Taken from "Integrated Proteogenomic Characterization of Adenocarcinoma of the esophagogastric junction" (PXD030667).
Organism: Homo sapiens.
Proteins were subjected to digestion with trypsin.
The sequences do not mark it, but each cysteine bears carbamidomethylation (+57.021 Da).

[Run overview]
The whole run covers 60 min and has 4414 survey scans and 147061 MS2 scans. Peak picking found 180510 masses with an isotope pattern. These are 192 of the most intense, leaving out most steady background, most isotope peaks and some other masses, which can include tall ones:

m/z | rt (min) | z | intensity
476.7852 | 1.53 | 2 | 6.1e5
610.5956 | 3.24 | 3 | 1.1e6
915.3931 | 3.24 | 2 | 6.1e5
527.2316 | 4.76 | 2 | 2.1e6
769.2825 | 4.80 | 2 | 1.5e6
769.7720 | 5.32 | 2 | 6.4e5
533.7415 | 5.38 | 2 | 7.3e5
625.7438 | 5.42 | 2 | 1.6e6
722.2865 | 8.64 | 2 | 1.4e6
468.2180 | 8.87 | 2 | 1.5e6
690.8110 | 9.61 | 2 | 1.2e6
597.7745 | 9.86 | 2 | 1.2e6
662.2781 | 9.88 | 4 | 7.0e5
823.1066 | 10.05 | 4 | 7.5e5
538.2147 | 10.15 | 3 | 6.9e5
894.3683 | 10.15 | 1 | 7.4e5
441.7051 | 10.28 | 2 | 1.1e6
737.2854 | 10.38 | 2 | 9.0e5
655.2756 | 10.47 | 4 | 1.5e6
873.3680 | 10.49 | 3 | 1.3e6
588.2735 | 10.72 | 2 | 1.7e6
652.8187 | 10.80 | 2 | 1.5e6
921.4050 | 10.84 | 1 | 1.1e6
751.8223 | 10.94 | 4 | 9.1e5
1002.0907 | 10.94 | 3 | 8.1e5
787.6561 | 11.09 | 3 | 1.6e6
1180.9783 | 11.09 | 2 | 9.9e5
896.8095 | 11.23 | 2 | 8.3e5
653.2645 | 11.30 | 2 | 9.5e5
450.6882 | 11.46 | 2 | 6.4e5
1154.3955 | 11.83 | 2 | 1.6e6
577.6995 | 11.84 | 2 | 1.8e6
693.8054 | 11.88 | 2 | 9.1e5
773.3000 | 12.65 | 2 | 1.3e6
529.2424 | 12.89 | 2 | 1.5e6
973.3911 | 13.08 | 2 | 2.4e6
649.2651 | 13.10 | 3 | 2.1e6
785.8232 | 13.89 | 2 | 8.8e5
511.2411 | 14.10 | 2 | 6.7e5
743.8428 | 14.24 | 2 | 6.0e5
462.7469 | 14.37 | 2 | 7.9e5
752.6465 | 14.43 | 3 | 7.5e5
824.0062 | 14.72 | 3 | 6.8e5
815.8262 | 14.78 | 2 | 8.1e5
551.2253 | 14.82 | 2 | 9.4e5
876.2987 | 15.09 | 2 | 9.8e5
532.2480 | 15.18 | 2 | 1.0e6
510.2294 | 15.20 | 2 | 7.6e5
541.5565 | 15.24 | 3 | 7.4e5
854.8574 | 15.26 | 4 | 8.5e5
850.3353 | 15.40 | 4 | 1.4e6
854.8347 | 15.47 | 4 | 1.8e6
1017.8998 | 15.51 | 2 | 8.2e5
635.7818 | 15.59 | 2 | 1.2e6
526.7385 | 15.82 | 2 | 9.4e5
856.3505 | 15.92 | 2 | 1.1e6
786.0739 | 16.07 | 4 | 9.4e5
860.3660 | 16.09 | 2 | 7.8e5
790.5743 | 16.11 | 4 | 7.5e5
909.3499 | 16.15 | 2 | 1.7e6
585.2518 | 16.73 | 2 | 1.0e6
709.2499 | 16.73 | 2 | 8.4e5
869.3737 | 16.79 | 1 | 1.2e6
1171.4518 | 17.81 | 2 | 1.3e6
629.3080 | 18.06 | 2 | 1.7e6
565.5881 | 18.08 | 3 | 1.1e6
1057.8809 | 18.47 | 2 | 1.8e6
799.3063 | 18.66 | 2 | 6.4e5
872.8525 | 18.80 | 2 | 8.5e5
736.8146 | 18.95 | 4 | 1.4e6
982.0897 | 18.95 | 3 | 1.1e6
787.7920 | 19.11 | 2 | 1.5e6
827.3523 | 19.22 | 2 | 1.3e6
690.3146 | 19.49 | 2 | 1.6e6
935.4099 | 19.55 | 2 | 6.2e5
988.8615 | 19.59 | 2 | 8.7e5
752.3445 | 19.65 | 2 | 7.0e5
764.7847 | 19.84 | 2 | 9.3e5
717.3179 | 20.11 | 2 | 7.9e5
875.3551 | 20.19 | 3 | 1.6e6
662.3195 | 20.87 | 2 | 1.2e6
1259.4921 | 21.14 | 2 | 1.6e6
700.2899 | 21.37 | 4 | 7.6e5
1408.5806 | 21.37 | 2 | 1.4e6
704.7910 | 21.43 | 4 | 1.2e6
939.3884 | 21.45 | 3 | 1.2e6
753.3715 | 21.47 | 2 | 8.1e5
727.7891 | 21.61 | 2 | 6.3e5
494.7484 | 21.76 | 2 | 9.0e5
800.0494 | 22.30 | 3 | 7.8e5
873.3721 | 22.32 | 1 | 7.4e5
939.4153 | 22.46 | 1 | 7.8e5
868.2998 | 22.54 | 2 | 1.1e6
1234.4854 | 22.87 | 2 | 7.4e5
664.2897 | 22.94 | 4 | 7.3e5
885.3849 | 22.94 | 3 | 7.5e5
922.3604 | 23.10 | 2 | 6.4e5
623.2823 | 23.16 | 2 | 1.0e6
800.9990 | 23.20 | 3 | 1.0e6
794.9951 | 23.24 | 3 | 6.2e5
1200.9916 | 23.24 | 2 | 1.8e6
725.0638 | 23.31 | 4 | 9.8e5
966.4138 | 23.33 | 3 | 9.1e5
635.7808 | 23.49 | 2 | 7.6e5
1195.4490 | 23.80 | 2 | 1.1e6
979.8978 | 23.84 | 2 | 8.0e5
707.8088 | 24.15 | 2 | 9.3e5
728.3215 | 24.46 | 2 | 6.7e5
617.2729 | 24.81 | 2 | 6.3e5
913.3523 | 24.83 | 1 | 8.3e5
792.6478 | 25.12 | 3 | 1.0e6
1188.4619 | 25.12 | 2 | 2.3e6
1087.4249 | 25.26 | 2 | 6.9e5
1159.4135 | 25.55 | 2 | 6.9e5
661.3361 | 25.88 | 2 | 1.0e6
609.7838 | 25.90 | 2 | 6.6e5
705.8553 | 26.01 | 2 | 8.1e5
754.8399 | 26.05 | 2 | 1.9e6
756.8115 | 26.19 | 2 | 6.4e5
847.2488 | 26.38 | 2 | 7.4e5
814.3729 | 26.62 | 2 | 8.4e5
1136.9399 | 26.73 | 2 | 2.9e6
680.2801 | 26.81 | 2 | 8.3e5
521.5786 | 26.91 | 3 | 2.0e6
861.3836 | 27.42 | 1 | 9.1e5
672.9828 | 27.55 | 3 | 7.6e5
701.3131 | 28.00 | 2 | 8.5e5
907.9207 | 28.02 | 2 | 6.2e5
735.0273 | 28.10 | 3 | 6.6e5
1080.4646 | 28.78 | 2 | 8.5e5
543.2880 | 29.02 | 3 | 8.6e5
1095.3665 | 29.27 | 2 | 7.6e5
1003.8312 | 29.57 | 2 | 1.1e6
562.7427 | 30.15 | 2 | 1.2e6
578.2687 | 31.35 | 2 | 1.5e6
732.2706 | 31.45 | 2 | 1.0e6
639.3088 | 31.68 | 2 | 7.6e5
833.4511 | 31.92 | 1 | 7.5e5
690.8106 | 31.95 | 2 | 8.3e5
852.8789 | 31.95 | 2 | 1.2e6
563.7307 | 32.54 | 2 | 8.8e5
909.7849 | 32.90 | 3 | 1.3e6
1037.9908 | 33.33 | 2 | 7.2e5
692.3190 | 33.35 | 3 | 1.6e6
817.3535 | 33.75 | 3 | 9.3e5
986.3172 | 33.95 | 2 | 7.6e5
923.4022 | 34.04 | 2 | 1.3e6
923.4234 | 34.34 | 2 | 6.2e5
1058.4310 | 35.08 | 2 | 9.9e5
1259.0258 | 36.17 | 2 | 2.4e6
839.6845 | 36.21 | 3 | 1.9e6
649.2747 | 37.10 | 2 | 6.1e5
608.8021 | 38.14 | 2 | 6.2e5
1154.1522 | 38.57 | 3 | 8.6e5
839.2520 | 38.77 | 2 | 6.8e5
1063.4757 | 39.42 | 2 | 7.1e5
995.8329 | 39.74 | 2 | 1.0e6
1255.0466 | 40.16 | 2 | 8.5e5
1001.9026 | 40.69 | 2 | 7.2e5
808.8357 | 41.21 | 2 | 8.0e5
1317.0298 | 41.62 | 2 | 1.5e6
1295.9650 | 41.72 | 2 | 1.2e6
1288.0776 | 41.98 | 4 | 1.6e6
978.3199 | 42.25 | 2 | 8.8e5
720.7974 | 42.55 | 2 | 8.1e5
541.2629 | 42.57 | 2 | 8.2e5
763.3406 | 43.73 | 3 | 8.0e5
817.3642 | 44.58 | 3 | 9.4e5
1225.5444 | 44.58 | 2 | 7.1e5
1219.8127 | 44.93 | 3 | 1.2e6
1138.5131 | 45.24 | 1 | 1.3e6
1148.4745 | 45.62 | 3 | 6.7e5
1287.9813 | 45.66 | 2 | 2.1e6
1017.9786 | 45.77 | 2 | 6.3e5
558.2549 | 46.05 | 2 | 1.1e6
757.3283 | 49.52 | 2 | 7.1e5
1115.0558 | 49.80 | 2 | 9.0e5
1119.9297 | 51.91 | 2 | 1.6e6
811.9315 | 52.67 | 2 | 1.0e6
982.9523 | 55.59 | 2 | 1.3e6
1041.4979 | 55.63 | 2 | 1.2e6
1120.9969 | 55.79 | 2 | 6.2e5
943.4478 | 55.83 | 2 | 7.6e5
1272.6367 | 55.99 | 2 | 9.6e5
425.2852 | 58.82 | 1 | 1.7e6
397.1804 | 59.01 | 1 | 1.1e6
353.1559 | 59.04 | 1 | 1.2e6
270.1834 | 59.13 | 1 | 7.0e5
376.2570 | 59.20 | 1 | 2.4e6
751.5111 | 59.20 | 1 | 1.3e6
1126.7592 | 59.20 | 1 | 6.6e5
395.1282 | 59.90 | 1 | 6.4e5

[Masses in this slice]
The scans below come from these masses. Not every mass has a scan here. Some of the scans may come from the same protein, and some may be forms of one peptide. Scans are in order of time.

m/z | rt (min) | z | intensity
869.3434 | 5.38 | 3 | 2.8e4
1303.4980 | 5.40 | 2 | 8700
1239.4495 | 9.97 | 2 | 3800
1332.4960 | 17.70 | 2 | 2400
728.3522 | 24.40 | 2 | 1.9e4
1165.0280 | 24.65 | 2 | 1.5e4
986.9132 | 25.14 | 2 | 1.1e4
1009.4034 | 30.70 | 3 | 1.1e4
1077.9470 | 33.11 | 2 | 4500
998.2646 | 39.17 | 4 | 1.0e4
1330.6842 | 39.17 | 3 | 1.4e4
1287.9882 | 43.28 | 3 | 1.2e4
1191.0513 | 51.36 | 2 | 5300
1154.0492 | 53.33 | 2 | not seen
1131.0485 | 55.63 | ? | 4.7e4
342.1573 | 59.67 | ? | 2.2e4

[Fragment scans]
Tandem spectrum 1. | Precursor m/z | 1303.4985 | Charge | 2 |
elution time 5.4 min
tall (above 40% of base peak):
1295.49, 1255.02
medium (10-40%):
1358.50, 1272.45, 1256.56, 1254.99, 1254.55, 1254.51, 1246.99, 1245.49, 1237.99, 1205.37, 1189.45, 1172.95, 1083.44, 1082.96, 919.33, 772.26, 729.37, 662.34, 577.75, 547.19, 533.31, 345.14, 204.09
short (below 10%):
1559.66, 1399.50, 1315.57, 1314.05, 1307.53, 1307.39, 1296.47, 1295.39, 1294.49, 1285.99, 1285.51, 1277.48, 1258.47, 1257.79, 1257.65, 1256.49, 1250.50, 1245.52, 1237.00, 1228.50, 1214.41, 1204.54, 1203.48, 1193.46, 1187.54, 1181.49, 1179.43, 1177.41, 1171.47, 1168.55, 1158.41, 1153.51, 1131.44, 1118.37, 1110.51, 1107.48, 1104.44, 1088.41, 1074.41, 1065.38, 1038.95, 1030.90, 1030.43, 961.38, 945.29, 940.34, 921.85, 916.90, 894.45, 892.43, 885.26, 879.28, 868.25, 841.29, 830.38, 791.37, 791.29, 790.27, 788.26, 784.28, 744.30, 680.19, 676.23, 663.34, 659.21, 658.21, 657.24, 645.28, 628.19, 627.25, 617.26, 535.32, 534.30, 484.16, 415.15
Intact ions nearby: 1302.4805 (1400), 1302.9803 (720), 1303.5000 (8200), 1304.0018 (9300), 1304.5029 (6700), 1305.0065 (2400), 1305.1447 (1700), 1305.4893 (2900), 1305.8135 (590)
Possible identities:
  TQDSDENEQEQQS[Phospho]DTEEGSNKK | very likely
What each peak is:
y5+	533.31
y6+	662.34
y7+	791.37
y8+	892.43
y19++	1131.44
b3+	345.14
b5+	547.19
b6+	676.23
b7+	790.27
b8+	919.33
y11-H3PO4+	1204.54
y11-NH3+	1285.51
y16-H3PO4++	916.90
y18-H3PO4++	1038.95
b4-NH3+	415.15
b6-H2O+	658.21
b6-NH3+	659.21
b7-H2O+	772.26
b10-H2O+	1158.41
parent-H3PO4++	1254.51
parent-H2O++	1294.49
parent-H3PO4++ iso1	1255.02

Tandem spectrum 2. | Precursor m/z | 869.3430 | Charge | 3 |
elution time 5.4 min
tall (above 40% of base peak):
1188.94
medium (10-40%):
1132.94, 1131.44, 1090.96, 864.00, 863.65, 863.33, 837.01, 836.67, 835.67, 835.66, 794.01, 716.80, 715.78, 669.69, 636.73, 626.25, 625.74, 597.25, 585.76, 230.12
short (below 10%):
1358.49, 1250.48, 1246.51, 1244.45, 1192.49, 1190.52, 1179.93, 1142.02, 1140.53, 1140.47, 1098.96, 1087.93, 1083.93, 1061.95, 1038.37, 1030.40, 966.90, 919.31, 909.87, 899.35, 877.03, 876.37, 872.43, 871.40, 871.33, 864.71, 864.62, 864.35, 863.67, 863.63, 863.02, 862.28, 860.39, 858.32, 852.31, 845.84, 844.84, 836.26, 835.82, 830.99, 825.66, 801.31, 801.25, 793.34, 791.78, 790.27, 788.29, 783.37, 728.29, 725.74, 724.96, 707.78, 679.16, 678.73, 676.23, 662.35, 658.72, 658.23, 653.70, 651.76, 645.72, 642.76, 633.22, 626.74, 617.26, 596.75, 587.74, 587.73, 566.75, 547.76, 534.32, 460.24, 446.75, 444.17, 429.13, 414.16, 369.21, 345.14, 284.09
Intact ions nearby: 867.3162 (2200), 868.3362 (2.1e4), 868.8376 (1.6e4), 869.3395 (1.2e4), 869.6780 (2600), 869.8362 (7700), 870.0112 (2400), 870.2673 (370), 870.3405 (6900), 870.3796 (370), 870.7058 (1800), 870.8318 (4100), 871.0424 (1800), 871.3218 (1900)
Same neutral mass as scan 1, at another charge and at about the same time. Recurring here: that scan's b3+, b6+, b7+, y6+ and y19++.
Possible identities:
  TQDSDENEQEQQS[Phospho]DTEEGSNKK | likely
  TQDSDENEQEQQSDT[Phospho]EEGSNKK | long shot
  TQDSDENEQEQQSDTEEGS[Phospho]NKK | long shot
Too few site-determining ions to place the modification firmly.
What each peak is for the first candidate:
y6+	662.35
y10++	587.73
y11++	651.76
y12++	715.78
y17++	1030.40
y18++	1087.93
y19++	1131.44
y20++	1188.94
b3+	345.14
b6+	676.23
b7+	790.27
b8+	919.31
y11-H2O++	642.76
y14-NH3++	835.82
y20-H2O++	1179.93
y21-NH3++	1244.45
b4-H2O+	414.16
b6-H2O+	658.23
parent-H3PO4+++	836.67
parent-H2O+++	863.33
parent-NH3+++	863.67

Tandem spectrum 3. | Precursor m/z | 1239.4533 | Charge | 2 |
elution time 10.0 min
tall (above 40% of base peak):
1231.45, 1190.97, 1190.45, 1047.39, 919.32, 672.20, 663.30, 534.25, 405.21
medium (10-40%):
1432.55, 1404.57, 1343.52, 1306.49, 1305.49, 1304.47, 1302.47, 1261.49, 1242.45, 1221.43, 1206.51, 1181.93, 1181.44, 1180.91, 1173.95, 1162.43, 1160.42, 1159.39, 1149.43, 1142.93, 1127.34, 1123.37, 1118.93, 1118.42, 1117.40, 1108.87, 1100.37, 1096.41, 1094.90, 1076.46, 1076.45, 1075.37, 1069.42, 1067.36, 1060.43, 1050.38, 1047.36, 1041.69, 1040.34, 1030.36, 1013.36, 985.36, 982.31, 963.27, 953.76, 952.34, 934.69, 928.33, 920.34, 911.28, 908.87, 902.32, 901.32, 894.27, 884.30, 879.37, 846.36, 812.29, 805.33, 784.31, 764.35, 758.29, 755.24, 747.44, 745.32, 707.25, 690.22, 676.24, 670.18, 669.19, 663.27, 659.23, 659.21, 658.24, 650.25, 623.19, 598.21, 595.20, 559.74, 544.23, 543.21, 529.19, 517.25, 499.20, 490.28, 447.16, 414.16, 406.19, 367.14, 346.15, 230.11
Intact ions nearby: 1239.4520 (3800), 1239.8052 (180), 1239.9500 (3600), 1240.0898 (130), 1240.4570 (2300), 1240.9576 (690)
Compared with scan 1, the neutral mass is about 128.09 Da lighter. Shared peaks include that scan's b6+ and b8+. Moved by the same mass: scan 1's y5+ to 405.21 (y4+ here), y6+ to 534.25 (y5+ here), y7+ to 663.30 (y6+ here), y8+ to 764.35 (y7+ here).
Possible identities:
  TQDSDENEQEQQS[Phospho]DTEEGSNK | near certain
What each peak is:
y4+	405.21
y5+	534.25
y6+	663.30
y7+	764.35
y8+	879.37
y11+	1302.47
b6+	676.24
b8+	919.32
b9+	1047.39
b11+	1304.47
b12+	1432.55
y10-H3PO4+	1076.45
y12-H2O++	707.25
b4-H2O+	414.16
b5-H2O+	529.19
b6-H2O+	658.24
b6-NH3+	659.21
b8-H2O+	901.32
b8-NH3+	902.32
b9-NH3+	1030.36
b10-NH3+	1159.39
parent-H3PO4++	1190.45

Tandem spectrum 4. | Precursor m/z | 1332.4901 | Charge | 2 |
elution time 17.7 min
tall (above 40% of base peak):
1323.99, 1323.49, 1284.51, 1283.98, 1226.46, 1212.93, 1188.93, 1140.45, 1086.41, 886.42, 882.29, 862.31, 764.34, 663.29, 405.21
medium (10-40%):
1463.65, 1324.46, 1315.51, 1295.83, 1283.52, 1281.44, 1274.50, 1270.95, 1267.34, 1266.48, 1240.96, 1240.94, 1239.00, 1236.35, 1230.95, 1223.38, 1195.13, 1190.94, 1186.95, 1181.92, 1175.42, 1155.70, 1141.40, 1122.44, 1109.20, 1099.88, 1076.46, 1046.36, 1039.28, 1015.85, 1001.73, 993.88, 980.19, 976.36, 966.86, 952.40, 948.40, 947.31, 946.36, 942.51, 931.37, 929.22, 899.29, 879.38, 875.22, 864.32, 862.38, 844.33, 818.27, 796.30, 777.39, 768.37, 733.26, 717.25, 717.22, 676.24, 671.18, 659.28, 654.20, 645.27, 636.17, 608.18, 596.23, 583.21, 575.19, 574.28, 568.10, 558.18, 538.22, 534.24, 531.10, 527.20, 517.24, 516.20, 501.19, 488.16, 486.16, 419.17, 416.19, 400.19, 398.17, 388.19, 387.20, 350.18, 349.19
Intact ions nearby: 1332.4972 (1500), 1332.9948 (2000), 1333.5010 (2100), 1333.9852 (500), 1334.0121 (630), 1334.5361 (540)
Against scan 3, this peptide measures about 186.07 Da heavier. Shared peaks include that scan's y4+, y5+, y6+, y7+ and y8+. Shifted by that mass: scan 3's b6+ to 862.31 (b7+ here).
Possible identities:
  WTQDSDENEQEQQS[Phospho]DTEEGSNK | near certain
What each peak is:
y4+	405.21
y5+	534.24
y6+	663.29
y7+	764.34
y8+	879.38
y9+	1046.36
y20++	1188.93
b3+	416.19
b7+	862.31
b8+	976.36
y4-H2O+	387.20
y6-H2O+	645.27
y21-NH3++	1230.95
a3+	388.19
parent-H3PO4++	1283.52
parent-H2O++	1323.49
parent-NH3++	1323.99
int(DENE)	488.16
int(ENEQ)	501.19

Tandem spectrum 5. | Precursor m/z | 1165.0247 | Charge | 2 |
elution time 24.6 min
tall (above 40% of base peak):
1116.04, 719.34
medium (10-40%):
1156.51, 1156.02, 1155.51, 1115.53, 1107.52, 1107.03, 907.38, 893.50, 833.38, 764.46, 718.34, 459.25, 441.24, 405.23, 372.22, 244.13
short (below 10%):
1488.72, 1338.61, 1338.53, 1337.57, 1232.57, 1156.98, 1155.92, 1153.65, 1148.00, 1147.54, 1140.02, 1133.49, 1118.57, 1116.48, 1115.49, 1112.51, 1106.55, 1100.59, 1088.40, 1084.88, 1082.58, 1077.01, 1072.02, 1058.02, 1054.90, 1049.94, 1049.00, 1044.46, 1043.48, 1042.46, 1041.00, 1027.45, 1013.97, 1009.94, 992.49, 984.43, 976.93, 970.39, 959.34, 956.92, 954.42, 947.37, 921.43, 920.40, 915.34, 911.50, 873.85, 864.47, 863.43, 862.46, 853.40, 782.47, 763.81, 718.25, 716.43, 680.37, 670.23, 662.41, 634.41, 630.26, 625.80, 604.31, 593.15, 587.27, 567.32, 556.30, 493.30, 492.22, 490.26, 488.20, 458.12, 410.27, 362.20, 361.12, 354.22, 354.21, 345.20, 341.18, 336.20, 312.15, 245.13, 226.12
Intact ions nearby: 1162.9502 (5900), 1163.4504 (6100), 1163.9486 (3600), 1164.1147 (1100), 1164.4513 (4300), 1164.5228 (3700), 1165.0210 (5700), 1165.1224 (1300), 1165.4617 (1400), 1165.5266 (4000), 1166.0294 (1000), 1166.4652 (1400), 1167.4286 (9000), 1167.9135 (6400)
Possible identities:
  DKKSPLIES[Phospho]TANMDNNQSQK as its M+1 isotope | toss-up
  DKKS[Phospho]PLIESTANMDNNQSQK as its M+1 isotope | long shot
  DKKSPLIEST[Phospho]ANMDNNQSQK as its M+1 isotope | long shot
Too few site-determining ions to place the modification firmly.
What each peak is for the first candidate:
y3+	362.20
y4+	490.26
y5+	604.31
y6+	718.34
y7+	833.38
y19++	1107.03
b2+	244.13
b3+	372.22
b4+	459.25
b5+	556.30
b7+	782.47
b8+	911.50
b11++	625.80
b18++	1027.45
y5-NH3+	587.27
y8-NH3+	947.37
y17-NH3++	970.39
y19-H3PO4++	1058.02
b2-H2O+	226.12
b3-H2O+	354.22
b4-H2O+	441.24
b7-H2O+	764.46
b8-H2O+	893.50
b11-H2O+	1232.57
b19-H3PO4++	1042.46
parent-H3PO4++	1115.53
parent-H2O++	1155.51
parent-NH3++	1156.02
y6+ iso1	719.34
parent-H3PO4++ iso1	1116.04

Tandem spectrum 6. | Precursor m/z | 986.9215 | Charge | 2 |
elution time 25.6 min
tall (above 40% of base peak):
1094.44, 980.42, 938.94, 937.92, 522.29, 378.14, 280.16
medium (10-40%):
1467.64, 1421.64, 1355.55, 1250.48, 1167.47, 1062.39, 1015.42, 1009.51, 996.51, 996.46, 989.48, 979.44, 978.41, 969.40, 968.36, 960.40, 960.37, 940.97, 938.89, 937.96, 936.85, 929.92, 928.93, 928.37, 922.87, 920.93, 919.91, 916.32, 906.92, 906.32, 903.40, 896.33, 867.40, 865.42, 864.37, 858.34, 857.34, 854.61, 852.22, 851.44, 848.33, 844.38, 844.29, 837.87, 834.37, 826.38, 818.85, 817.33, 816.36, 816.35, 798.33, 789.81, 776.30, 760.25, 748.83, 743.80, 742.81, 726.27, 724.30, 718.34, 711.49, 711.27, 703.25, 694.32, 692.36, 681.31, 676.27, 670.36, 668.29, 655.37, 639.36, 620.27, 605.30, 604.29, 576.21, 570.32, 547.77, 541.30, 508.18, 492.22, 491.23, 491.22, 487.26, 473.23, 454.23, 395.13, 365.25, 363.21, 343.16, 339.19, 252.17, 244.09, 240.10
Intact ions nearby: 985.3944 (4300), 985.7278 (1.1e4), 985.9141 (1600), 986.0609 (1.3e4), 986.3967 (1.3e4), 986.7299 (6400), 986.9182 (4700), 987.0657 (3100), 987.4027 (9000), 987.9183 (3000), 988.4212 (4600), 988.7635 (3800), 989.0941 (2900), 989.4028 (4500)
Possible identities:
  S[Phospho]PLIESTANM[Oxidation]DNNQSQK | near certain
What each peak is:
y5+	604.29
y6+	718.34
y8+	980.42
y9+	1094.44
y16++	903.40
b3+	378.14
b4+	491.23
b5+	620.27
y4-NH3+	473.23
y7-NH3+	816.35
y12-H2O++	668.29
b3-H3PO4+	280.16
b5-H3PO4+	522.29
parent-H3PO4++	937.92
parent-NH3++	978.41

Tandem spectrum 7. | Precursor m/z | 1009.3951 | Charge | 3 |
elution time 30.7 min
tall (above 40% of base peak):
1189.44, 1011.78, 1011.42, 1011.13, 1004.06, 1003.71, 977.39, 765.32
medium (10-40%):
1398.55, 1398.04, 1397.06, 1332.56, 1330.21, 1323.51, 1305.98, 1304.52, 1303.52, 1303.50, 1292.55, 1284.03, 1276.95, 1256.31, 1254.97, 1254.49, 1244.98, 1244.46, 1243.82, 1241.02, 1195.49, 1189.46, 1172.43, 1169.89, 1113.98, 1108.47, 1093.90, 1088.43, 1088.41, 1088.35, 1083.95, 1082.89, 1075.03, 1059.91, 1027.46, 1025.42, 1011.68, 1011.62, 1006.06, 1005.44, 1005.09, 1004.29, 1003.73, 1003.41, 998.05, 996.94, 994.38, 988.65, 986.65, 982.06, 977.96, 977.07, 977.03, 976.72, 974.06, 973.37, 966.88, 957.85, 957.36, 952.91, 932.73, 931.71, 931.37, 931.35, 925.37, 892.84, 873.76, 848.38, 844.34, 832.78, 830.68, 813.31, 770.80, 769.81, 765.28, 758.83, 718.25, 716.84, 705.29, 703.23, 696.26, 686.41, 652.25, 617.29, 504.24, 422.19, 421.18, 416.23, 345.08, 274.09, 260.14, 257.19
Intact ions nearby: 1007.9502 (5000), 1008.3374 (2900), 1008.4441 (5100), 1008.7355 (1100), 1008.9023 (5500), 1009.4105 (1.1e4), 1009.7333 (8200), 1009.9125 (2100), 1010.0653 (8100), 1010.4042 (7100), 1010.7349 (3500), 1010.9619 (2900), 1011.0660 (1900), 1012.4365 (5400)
Possible identities: not identified

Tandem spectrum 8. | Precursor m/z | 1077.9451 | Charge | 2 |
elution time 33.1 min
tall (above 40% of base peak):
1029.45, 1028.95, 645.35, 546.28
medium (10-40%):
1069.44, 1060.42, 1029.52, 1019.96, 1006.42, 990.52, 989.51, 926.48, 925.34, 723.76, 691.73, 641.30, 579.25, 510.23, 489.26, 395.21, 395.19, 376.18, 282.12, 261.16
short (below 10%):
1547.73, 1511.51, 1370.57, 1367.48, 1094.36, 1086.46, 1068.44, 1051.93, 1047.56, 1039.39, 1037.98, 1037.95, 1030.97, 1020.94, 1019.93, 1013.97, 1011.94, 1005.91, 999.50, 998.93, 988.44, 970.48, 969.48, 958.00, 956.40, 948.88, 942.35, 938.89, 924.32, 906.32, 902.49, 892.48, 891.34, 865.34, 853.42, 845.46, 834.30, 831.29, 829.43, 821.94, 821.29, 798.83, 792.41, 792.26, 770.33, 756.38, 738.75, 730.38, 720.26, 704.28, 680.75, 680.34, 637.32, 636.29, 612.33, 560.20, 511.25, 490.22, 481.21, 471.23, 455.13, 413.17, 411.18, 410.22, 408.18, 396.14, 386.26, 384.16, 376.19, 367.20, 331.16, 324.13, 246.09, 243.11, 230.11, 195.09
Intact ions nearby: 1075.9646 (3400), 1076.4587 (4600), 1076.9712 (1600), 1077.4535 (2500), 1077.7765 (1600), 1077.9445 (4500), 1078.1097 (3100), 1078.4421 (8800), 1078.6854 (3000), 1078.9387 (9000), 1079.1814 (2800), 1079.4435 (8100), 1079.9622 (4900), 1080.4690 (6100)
Possible identities: not identified

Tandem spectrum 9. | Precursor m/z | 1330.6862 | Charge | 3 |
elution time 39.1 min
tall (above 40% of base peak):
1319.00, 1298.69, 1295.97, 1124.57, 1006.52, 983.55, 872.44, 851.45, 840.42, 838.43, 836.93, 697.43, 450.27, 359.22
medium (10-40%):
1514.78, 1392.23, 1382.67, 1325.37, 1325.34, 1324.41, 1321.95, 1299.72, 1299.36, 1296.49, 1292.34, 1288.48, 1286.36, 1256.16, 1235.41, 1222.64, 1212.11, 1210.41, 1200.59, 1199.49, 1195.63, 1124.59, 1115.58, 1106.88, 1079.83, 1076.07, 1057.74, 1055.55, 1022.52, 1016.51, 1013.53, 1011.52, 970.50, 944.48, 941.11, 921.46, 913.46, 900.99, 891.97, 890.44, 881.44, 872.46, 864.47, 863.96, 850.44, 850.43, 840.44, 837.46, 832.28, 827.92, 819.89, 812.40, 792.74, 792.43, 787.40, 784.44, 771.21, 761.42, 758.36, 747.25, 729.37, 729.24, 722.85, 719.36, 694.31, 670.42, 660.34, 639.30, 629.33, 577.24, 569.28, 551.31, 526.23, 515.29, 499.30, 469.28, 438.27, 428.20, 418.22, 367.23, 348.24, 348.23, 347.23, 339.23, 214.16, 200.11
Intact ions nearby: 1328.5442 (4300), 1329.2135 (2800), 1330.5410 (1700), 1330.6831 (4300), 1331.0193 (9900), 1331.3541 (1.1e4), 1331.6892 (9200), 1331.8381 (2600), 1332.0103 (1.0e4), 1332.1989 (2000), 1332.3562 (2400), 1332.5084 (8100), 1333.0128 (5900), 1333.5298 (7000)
Possible identities:
  TKPLASVTNANTSSTQAAPVAVTTPTVSSGQATPTS[Phospho]PIKK | likely
  TKPLASVTNANTSSTQAAPVAVTTPTVSSGQATPT[Phospho]SPIKK | long shot
Too few site-determining ions to place the modification firmly.
What each peak is for the first candidate:
y7+	850.44
y9+	1022.52
y17++	890.44
b7+	697.43
b10+	983.55
b17++	836.93
b18++	872.44
b20++	970.50
b22++	1055.55
b29++	1392.23
y12-NH3++	639.30
y17-H2O++	881.44
y18-H3PO4++	891.97
y22-NH3++	1115.58
b17-H2O++	827.92

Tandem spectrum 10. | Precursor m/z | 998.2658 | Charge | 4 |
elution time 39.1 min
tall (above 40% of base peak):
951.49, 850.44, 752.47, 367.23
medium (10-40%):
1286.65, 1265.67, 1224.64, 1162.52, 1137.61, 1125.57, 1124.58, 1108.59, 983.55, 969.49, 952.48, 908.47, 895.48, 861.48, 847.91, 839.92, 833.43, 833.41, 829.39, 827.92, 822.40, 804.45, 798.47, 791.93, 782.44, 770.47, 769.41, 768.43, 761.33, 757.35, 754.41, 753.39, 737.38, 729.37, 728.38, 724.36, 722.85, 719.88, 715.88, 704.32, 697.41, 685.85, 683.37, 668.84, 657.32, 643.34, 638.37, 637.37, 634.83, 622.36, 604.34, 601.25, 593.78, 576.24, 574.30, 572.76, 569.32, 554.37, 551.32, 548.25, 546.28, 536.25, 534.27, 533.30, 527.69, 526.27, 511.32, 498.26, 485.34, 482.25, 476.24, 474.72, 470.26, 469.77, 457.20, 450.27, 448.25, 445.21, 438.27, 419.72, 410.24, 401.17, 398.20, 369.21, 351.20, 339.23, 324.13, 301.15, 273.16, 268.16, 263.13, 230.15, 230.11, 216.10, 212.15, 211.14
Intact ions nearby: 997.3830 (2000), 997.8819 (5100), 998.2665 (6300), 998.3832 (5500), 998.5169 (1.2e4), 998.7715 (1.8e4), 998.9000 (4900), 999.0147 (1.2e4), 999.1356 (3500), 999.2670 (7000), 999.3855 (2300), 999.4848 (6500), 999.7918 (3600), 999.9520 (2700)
Possible identities:
  TKPLASVTNANTSSTQAAPVAVTTPTVSSGQATPTS[Phospho]PIKK | very likely
What each peak is:
y4+	485.34
y6+	753.39
y7+	850.44
y8+	951.49
y8++	476.24
y16++	839.92
b2+	230.15
b5+	511.32
b7+	697.41
b8+	798.47
b10+	983.55
b13++	643.34
b15++	737.38
y5-H3PO4+	554.37
y7-H3PO4+	752.47
y7-NH3+	833.41
b9-NH3+	895.48
b9-NH3++	448.25
b13-NH3++	634.83
b15-H2O++	728.38
b17-H2O++	827.92
a8+	770.47
int(TQA)	301.15
int(PVAV)	367.23
int(PLAS)	369.21
int(QATP)	398.20
int(TNAN)	401.17
int(PLASVT)	569.32

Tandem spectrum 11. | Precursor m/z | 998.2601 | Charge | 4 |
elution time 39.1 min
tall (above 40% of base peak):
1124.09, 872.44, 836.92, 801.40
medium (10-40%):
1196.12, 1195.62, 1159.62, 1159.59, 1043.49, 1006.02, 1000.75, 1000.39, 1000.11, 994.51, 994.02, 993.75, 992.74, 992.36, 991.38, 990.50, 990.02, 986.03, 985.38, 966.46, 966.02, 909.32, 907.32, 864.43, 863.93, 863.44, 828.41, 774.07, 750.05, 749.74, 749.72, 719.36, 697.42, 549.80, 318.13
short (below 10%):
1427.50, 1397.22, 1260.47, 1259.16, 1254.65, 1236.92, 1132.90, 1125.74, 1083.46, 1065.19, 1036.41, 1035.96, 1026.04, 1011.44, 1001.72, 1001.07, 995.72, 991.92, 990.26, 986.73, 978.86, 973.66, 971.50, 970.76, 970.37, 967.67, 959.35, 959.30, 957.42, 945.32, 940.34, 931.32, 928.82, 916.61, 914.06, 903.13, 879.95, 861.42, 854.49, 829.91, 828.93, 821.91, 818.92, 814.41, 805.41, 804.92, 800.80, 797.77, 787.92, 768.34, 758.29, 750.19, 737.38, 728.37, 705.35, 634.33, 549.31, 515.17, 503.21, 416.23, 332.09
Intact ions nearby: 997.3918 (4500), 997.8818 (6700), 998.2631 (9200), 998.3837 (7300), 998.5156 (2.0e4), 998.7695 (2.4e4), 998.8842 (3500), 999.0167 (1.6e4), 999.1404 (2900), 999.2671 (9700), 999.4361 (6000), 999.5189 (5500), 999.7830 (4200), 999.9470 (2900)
Possible identities:
  TKPLASVTNANTSSTQAAPVAVTT[Phospho]PTVSSGQATPTSPIKK | long shot
  TKPLASVTNANTSSTQAAPVAVTTPTVSSGQATPTS[Phospho]PIKK | long shot
  TKPLASVTNANTSSTQAAPVAVTTPTVS[Phospho]SGQATPTSPIKK | long shot
  TKPLASVTNANTSSTQAAPVAVT[Phospho]TPTVSSGQATPTSPIKK | long shot
Too few site-determining ions to place the modification firmly.
What each peak is for the first candidate:
y19++	990.50
y20++	1026.04
y22++	1124.09
y22+++	749.72
y23++	1159.59
y25++	1259.16
b7+	697.42
b11++	549.31
b15++	737.38
b16++	801.40
b17++	836.92
b18++	872.44
b21++	1006.02
y8-NH3+	854.49
b13-H2O++	634.33
b15-H2O++	728.37
b17-NH3++	828.41
b18-H2O++	863.44
b18-NH3++	863.93
b25-H3PO4++	1196.12
parent-H2O++++	993.75
parent-NH3++++	994.02
y22+++ iso1	750.05
b18-NH3++ iso1	864.43

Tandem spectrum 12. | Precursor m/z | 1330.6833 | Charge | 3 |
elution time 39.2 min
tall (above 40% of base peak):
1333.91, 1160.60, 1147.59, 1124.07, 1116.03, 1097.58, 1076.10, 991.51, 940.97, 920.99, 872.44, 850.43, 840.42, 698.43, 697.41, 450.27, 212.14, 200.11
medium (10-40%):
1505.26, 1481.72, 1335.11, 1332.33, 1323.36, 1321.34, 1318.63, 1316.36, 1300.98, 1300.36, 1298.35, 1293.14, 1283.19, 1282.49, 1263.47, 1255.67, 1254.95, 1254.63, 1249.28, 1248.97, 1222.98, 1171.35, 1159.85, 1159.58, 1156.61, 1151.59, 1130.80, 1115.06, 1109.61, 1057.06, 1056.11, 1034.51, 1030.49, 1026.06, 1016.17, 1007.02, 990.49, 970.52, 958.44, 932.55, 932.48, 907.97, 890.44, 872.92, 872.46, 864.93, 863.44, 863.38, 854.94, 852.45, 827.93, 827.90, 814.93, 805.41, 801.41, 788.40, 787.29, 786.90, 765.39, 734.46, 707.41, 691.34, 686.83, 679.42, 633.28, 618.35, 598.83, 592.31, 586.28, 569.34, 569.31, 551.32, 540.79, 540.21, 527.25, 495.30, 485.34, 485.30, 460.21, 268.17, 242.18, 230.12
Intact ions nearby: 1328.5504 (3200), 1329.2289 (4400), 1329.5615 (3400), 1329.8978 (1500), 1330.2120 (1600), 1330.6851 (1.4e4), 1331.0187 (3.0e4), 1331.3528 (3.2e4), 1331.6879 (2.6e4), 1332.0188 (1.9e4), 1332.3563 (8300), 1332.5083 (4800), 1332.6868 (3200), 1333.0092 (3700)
Same neutral mass as scan 10, at another charge and at about the same time. Recurring here: that scan's b7+, y4+ and y7+.
Possible identities:
  TKPLASVTNANTSSTQAAPVAVTTPTVSSGQATPTS[Phospho]PIKK | likely
What each peak is:
y4+	485.34
y7+	850.43
y13++	691.34
y17++	890.44
y18++	940.97
y19++	990.49
y22++	1124.07
y23++	1159.58
b7+	697.41
b11+	1097.58
b16++	801.41
b18++	872.44
b19++	920.99
b20++	970.52
b24++	1156.61
b26++	1255.67
y11-H3PO4+	1109.61
y12-H3PO4++	598.83
y22-H2O++	1115.06
b2-H2O+	212.14
b7-H2O+	679.42
b11-NH3++	540.79
b17-H2O++	827.93
b18-H2O++	863.44
b24-H2O++	1147.59

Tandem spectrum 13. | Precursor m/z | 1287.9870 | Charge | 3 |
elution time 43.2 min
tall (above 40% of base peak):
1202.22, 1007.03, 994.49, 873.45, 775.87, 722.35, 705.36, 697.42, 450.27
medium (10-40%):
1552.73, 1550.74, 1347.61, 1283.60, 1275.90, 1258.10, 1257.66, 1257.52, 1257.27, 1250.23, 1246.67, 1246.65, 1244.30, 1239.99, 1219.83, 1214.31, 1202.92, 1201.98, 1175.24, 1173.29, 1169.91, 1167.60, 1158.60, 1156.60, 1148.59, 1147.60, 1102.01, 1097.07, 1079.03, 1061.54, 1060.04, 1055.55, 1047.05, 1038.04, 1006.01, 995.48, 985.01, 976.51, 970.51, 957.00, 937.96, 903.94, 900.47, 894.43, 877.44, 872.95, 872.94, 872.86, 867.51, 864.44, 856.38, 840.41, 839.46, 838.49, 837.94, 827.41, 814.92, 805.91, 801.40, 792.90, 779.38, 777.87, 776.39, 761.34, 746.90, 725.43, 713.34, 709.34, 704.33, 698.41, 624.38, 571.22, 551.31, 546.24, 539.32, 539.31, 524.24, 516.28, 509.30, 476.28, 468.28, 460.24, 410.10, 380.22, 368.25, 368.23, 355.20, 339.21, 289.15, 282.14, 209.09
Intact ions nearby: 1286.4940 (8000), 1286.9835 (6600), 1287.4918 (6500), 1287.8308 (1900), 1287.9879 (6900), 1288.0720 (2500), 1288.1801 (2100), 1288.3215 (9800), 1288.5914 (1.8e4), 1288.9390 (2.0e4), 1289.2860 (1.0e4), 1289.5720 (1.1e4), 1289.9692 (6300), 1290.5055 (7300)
Compared with scan 10, the neutral mass is about 128.09 Da lighter. The peaks in common include that scan's b7+. Shifted by that mass, divided by the ion's charge: that scan's y7+ to 722.35 (y6+ here), y16++ to 775.87 (y15++ here).
Possible identities:
  TKPLASVTNANTSSTQAAPVAVTTPTVSSGQATPTS[Phospho]PIK | very likely
What each peak is:
y4+	524.24
y6+	722.35
y8+	894.43
y15+	1550.74
y15++	775.87
y21++	1060.04
b7+	697.42
b16++	801.40
b20++	970.51
b21++	1006.01
b22++	1055.55
b24++	1156.60
y6-H3PO4+	624.38
y6-H2O+	704.33
y7-H3PO4+	725.43
b16-NH3++	792.90
b22-NH3++	1047.05
b23-H2O++	1097.07
b24-H2O++	1147.60
b26-H2O++	1246.65
int(PLASV)	468.28

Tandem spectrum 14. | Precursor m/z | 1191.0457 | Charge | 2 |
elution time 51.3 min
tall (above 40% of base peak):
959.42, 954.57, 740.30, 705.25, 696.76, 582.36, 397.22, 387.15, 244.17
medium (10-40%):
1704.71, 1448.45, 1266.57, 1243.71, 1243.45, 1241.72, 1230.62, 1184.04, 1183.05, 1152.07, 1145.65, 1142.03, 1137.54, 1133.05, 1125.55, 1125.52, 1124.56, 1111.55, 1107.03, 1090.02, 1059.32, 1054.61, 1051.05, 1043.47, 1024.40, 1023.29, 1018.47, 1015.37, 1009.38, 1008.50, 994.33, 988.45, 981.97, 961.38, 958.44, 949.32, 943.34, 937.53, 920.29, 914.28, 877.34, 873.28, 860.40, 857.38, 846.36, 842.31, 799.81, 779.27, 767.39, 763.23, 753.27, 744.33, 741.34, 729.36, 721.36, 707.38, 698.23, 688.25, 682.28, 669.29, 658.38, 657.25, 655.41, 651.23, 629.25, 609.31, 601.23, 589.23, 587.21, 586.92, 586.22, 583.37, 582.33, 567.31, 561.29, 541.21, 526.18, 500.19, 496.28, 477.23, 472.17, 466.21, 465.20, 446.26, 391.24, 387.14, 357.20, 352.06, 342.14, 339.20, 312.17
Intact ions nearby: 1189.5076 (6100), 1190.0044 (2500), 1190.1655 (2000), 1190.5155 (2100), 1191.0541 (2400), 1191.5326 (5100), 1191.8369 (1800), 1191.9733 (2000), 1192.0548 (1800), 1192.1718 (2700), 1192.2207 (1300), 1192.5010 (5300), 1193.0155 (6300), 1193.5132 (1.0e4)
Possible identities:
  CPQNS[Phospho]SGETVTSVTSLAPLQPK | toss-up
  CPQNSS[Phospho]GETVTSVTSLAPLQPK | long shot
  CPQNSSGET[Phospho]VTSVTSLAPLQPK | long shot
Too few site-determining ions to place the modification firmly.
What each peak is for the first candidate:
y2+	244.17
y5+	582.36
y9+	954.57
y12+	1241.72
b4+	500.19
y9-NH3+	937.53
b8-H3PO4+	842.31
b9-H3PO4+	943.34

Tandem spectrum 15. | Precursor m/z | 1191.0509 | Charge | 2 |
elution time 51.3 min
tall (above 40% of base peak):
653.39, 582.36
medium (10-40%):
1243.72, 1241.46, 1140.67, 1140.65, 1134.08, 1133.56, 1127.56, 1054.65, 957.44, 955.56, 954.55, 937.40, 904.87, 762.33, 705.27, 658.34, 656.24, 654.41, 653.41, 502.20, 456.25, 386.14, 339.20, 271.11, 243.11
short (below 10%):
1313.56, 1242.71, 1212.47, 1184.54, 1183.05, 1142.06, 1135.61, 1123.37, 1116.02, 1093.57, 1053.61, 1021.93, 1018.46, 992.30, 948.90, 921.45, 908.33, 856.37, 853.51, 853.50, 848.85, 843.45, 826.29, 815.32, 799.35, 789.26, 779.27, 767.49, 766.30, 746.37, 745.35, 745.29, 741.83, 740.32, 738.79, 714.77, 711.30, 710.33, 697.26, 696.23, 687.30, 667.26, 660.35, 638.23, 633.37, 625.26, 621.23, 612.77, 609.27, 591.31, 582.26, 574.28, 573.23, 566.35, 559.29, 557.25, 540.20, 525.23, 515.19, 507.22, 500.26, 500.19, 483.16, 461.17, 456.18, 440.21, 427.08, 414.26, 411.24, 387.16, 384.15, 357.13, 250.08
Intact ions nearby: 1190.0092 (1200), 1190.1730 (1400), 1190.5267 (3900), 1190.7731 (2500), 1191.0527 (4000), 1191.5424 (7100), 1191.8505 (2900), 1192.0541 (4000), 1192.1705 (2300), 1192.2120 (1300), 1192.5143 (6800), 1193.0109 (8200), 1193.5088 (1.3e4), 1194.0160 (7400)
Possible identities:
  CPQNSSGET[Phospho]VTSVTSLAPLQPK | long shot
  CPQNSS[Phospho]GETVTSVTSLAPLQPK | long shot
  CPQNS[Phospho]SGETVTSVTSLAPLQPK | long shot
  CPQNSSGETVT[Phospho]SVTSLAPLQPK | long shot
Too few site-determining ions to place the modification firmly.
What each peak is for the first candidate:
y5+	582.36
y6+	653.39
y8+	853.51
y9+	954.55
y10+	1053.61
y11+	1140.67
b3+	386.14
b4+	500.19
b11+	1241.46
b4-NH3+	483.16
b6-H2O+	656.24
b10-NH3+	1123.37
parent-H3PO4++	1142.06

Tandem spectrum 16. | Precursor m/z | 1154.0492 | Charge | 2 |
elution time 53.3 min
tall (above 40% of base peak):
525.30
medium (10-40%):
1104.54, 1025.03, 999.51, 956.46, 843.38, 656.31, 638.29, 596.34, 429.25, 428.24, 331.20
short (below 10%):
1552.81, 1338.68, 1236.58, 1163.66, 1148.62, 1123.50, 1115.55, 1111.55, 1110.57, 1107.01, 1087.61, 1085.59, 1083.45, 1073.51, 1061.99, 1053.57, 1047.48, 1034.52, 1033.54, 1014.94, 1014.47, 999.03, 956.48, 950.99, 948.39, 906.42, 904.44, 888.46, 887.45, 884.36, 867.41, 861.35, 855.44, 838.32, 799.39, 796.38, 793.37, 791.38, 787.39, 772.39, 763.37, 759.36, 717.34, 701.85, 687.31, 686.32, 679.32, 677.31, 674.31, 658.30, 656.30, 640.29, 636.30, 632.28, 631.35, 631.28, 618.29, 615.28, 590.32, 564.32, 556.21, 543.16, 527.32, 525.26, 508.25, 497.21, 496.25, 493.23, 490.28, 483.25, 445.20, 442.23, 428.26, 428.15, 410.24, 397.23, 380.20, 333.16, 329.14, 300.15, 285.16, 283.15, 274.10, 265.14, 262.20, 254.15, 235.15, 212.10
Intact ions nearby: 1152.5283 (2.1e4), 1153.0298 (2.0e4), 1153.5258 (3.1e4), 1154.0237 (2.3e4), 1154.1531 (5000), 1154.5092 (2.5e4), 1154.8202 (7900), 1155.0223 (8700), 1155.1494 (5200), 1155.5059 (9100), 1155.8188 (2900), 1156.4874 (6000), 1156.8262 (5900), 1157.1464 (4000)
Possible identities:
  AAS[Phospho]PPSYTLDLGESQLAPPPSK as its M+1 isotope | likely
  AASPPS[Phospho]YTLDLGESQLAPPPSK as its M+1 isotope | long shot
Too few site-determining ions to place the modification firmly.
What each peak is for the first candidate:
y3+	331.20
y4+	428.24
y5+	525.30
y6+	596.34
y10+	1053.57
y11+	1110.57
y13+	1338.68
y15+	1552.81
y19++	999.03
b10+	1083.45
y4-H2O+	410.24
y20-H3PO4++	1033.54
y20-H2O++	1073.51
b6-H3PO4+	493.23
b7-H3PO4+	656.30
parent-H3PO4++	1104.54
int(GES)	274.10
int(LGE)	300.15
int(PSYTLD)	677.31

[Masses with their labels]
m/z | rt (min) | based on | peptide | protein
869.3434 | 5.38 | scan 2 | TQDSDENEQEQQS[Phospho]DTEEGSNKK (site uncertain) | PPP1R12A
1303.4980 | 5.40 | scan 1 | TQDSDENEQEQQS[Phospho]DTEEGSNKK | PPP1R12A
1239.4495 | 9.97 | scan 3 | TQDSDENEQEQQS[Phospho]DTEEGSNK | PPP1R12A
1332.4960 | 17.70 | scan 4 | WTQDSDENEQEQQS[Phospho]DTEEGSNK | PPP1R12A
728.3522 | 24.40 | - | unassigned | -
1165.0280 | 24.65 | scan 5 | DKKSPLIES[Phospho]TANMDNNQSQK as its M+1 isotope (site uncertain) | PPP1R12A
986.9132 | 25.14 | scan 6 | S[Phospho]PLIESTANM[Oxidation]DNNQSQK | PPP1R12A
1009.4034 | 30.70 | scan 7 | unassigned | -
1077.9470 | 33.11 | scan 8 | unassigned | -
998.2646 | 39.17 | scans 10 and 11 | TKPLASVTNANTSSTQAAPVAVTTPTVSSGQATPTS[Phospho]PIKK | PPP1R12A
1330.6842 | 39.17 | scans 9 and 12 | TKPLASVTNANTSSTQAAPVAVTTPTVSSGQATPTS[Phospho]PIKK (uncertain) | PPP1R12A, if the peptide is right
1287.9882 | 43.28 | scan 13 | TKPLASVTNANTSSTQAAPVAVTTPTVSSGQATPTS[Phospho]PIK | PPP1R12A
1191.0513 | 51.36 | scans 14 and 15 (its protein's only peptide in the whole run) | CPQNS[Phospho]SGETVTSVTSLAPLQPK (only a guess) | VSTM4, if the peptide is right (rests on one peptide)
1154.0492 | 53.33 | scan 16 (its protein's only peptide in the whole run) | AAS[Phospho]PPSYTLDLGESQLAPPPSK as its M+1 isotope (site uncertain) | STRIP2 (rests on one peptide)
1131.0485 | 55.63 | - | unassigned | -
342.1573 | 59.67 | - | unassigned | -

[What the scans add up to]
- Scans 1, 2, 3, 4, 5, 6, 9, 10 and 13: 7 peptides of Protein phosphatase 1 regulatory subunit 12A (PPP1R12A, O14974). These scans cover residues 296-315, 374-413 and 858-880 of its 1030 residues. Scans 11 and 12 may belong here too.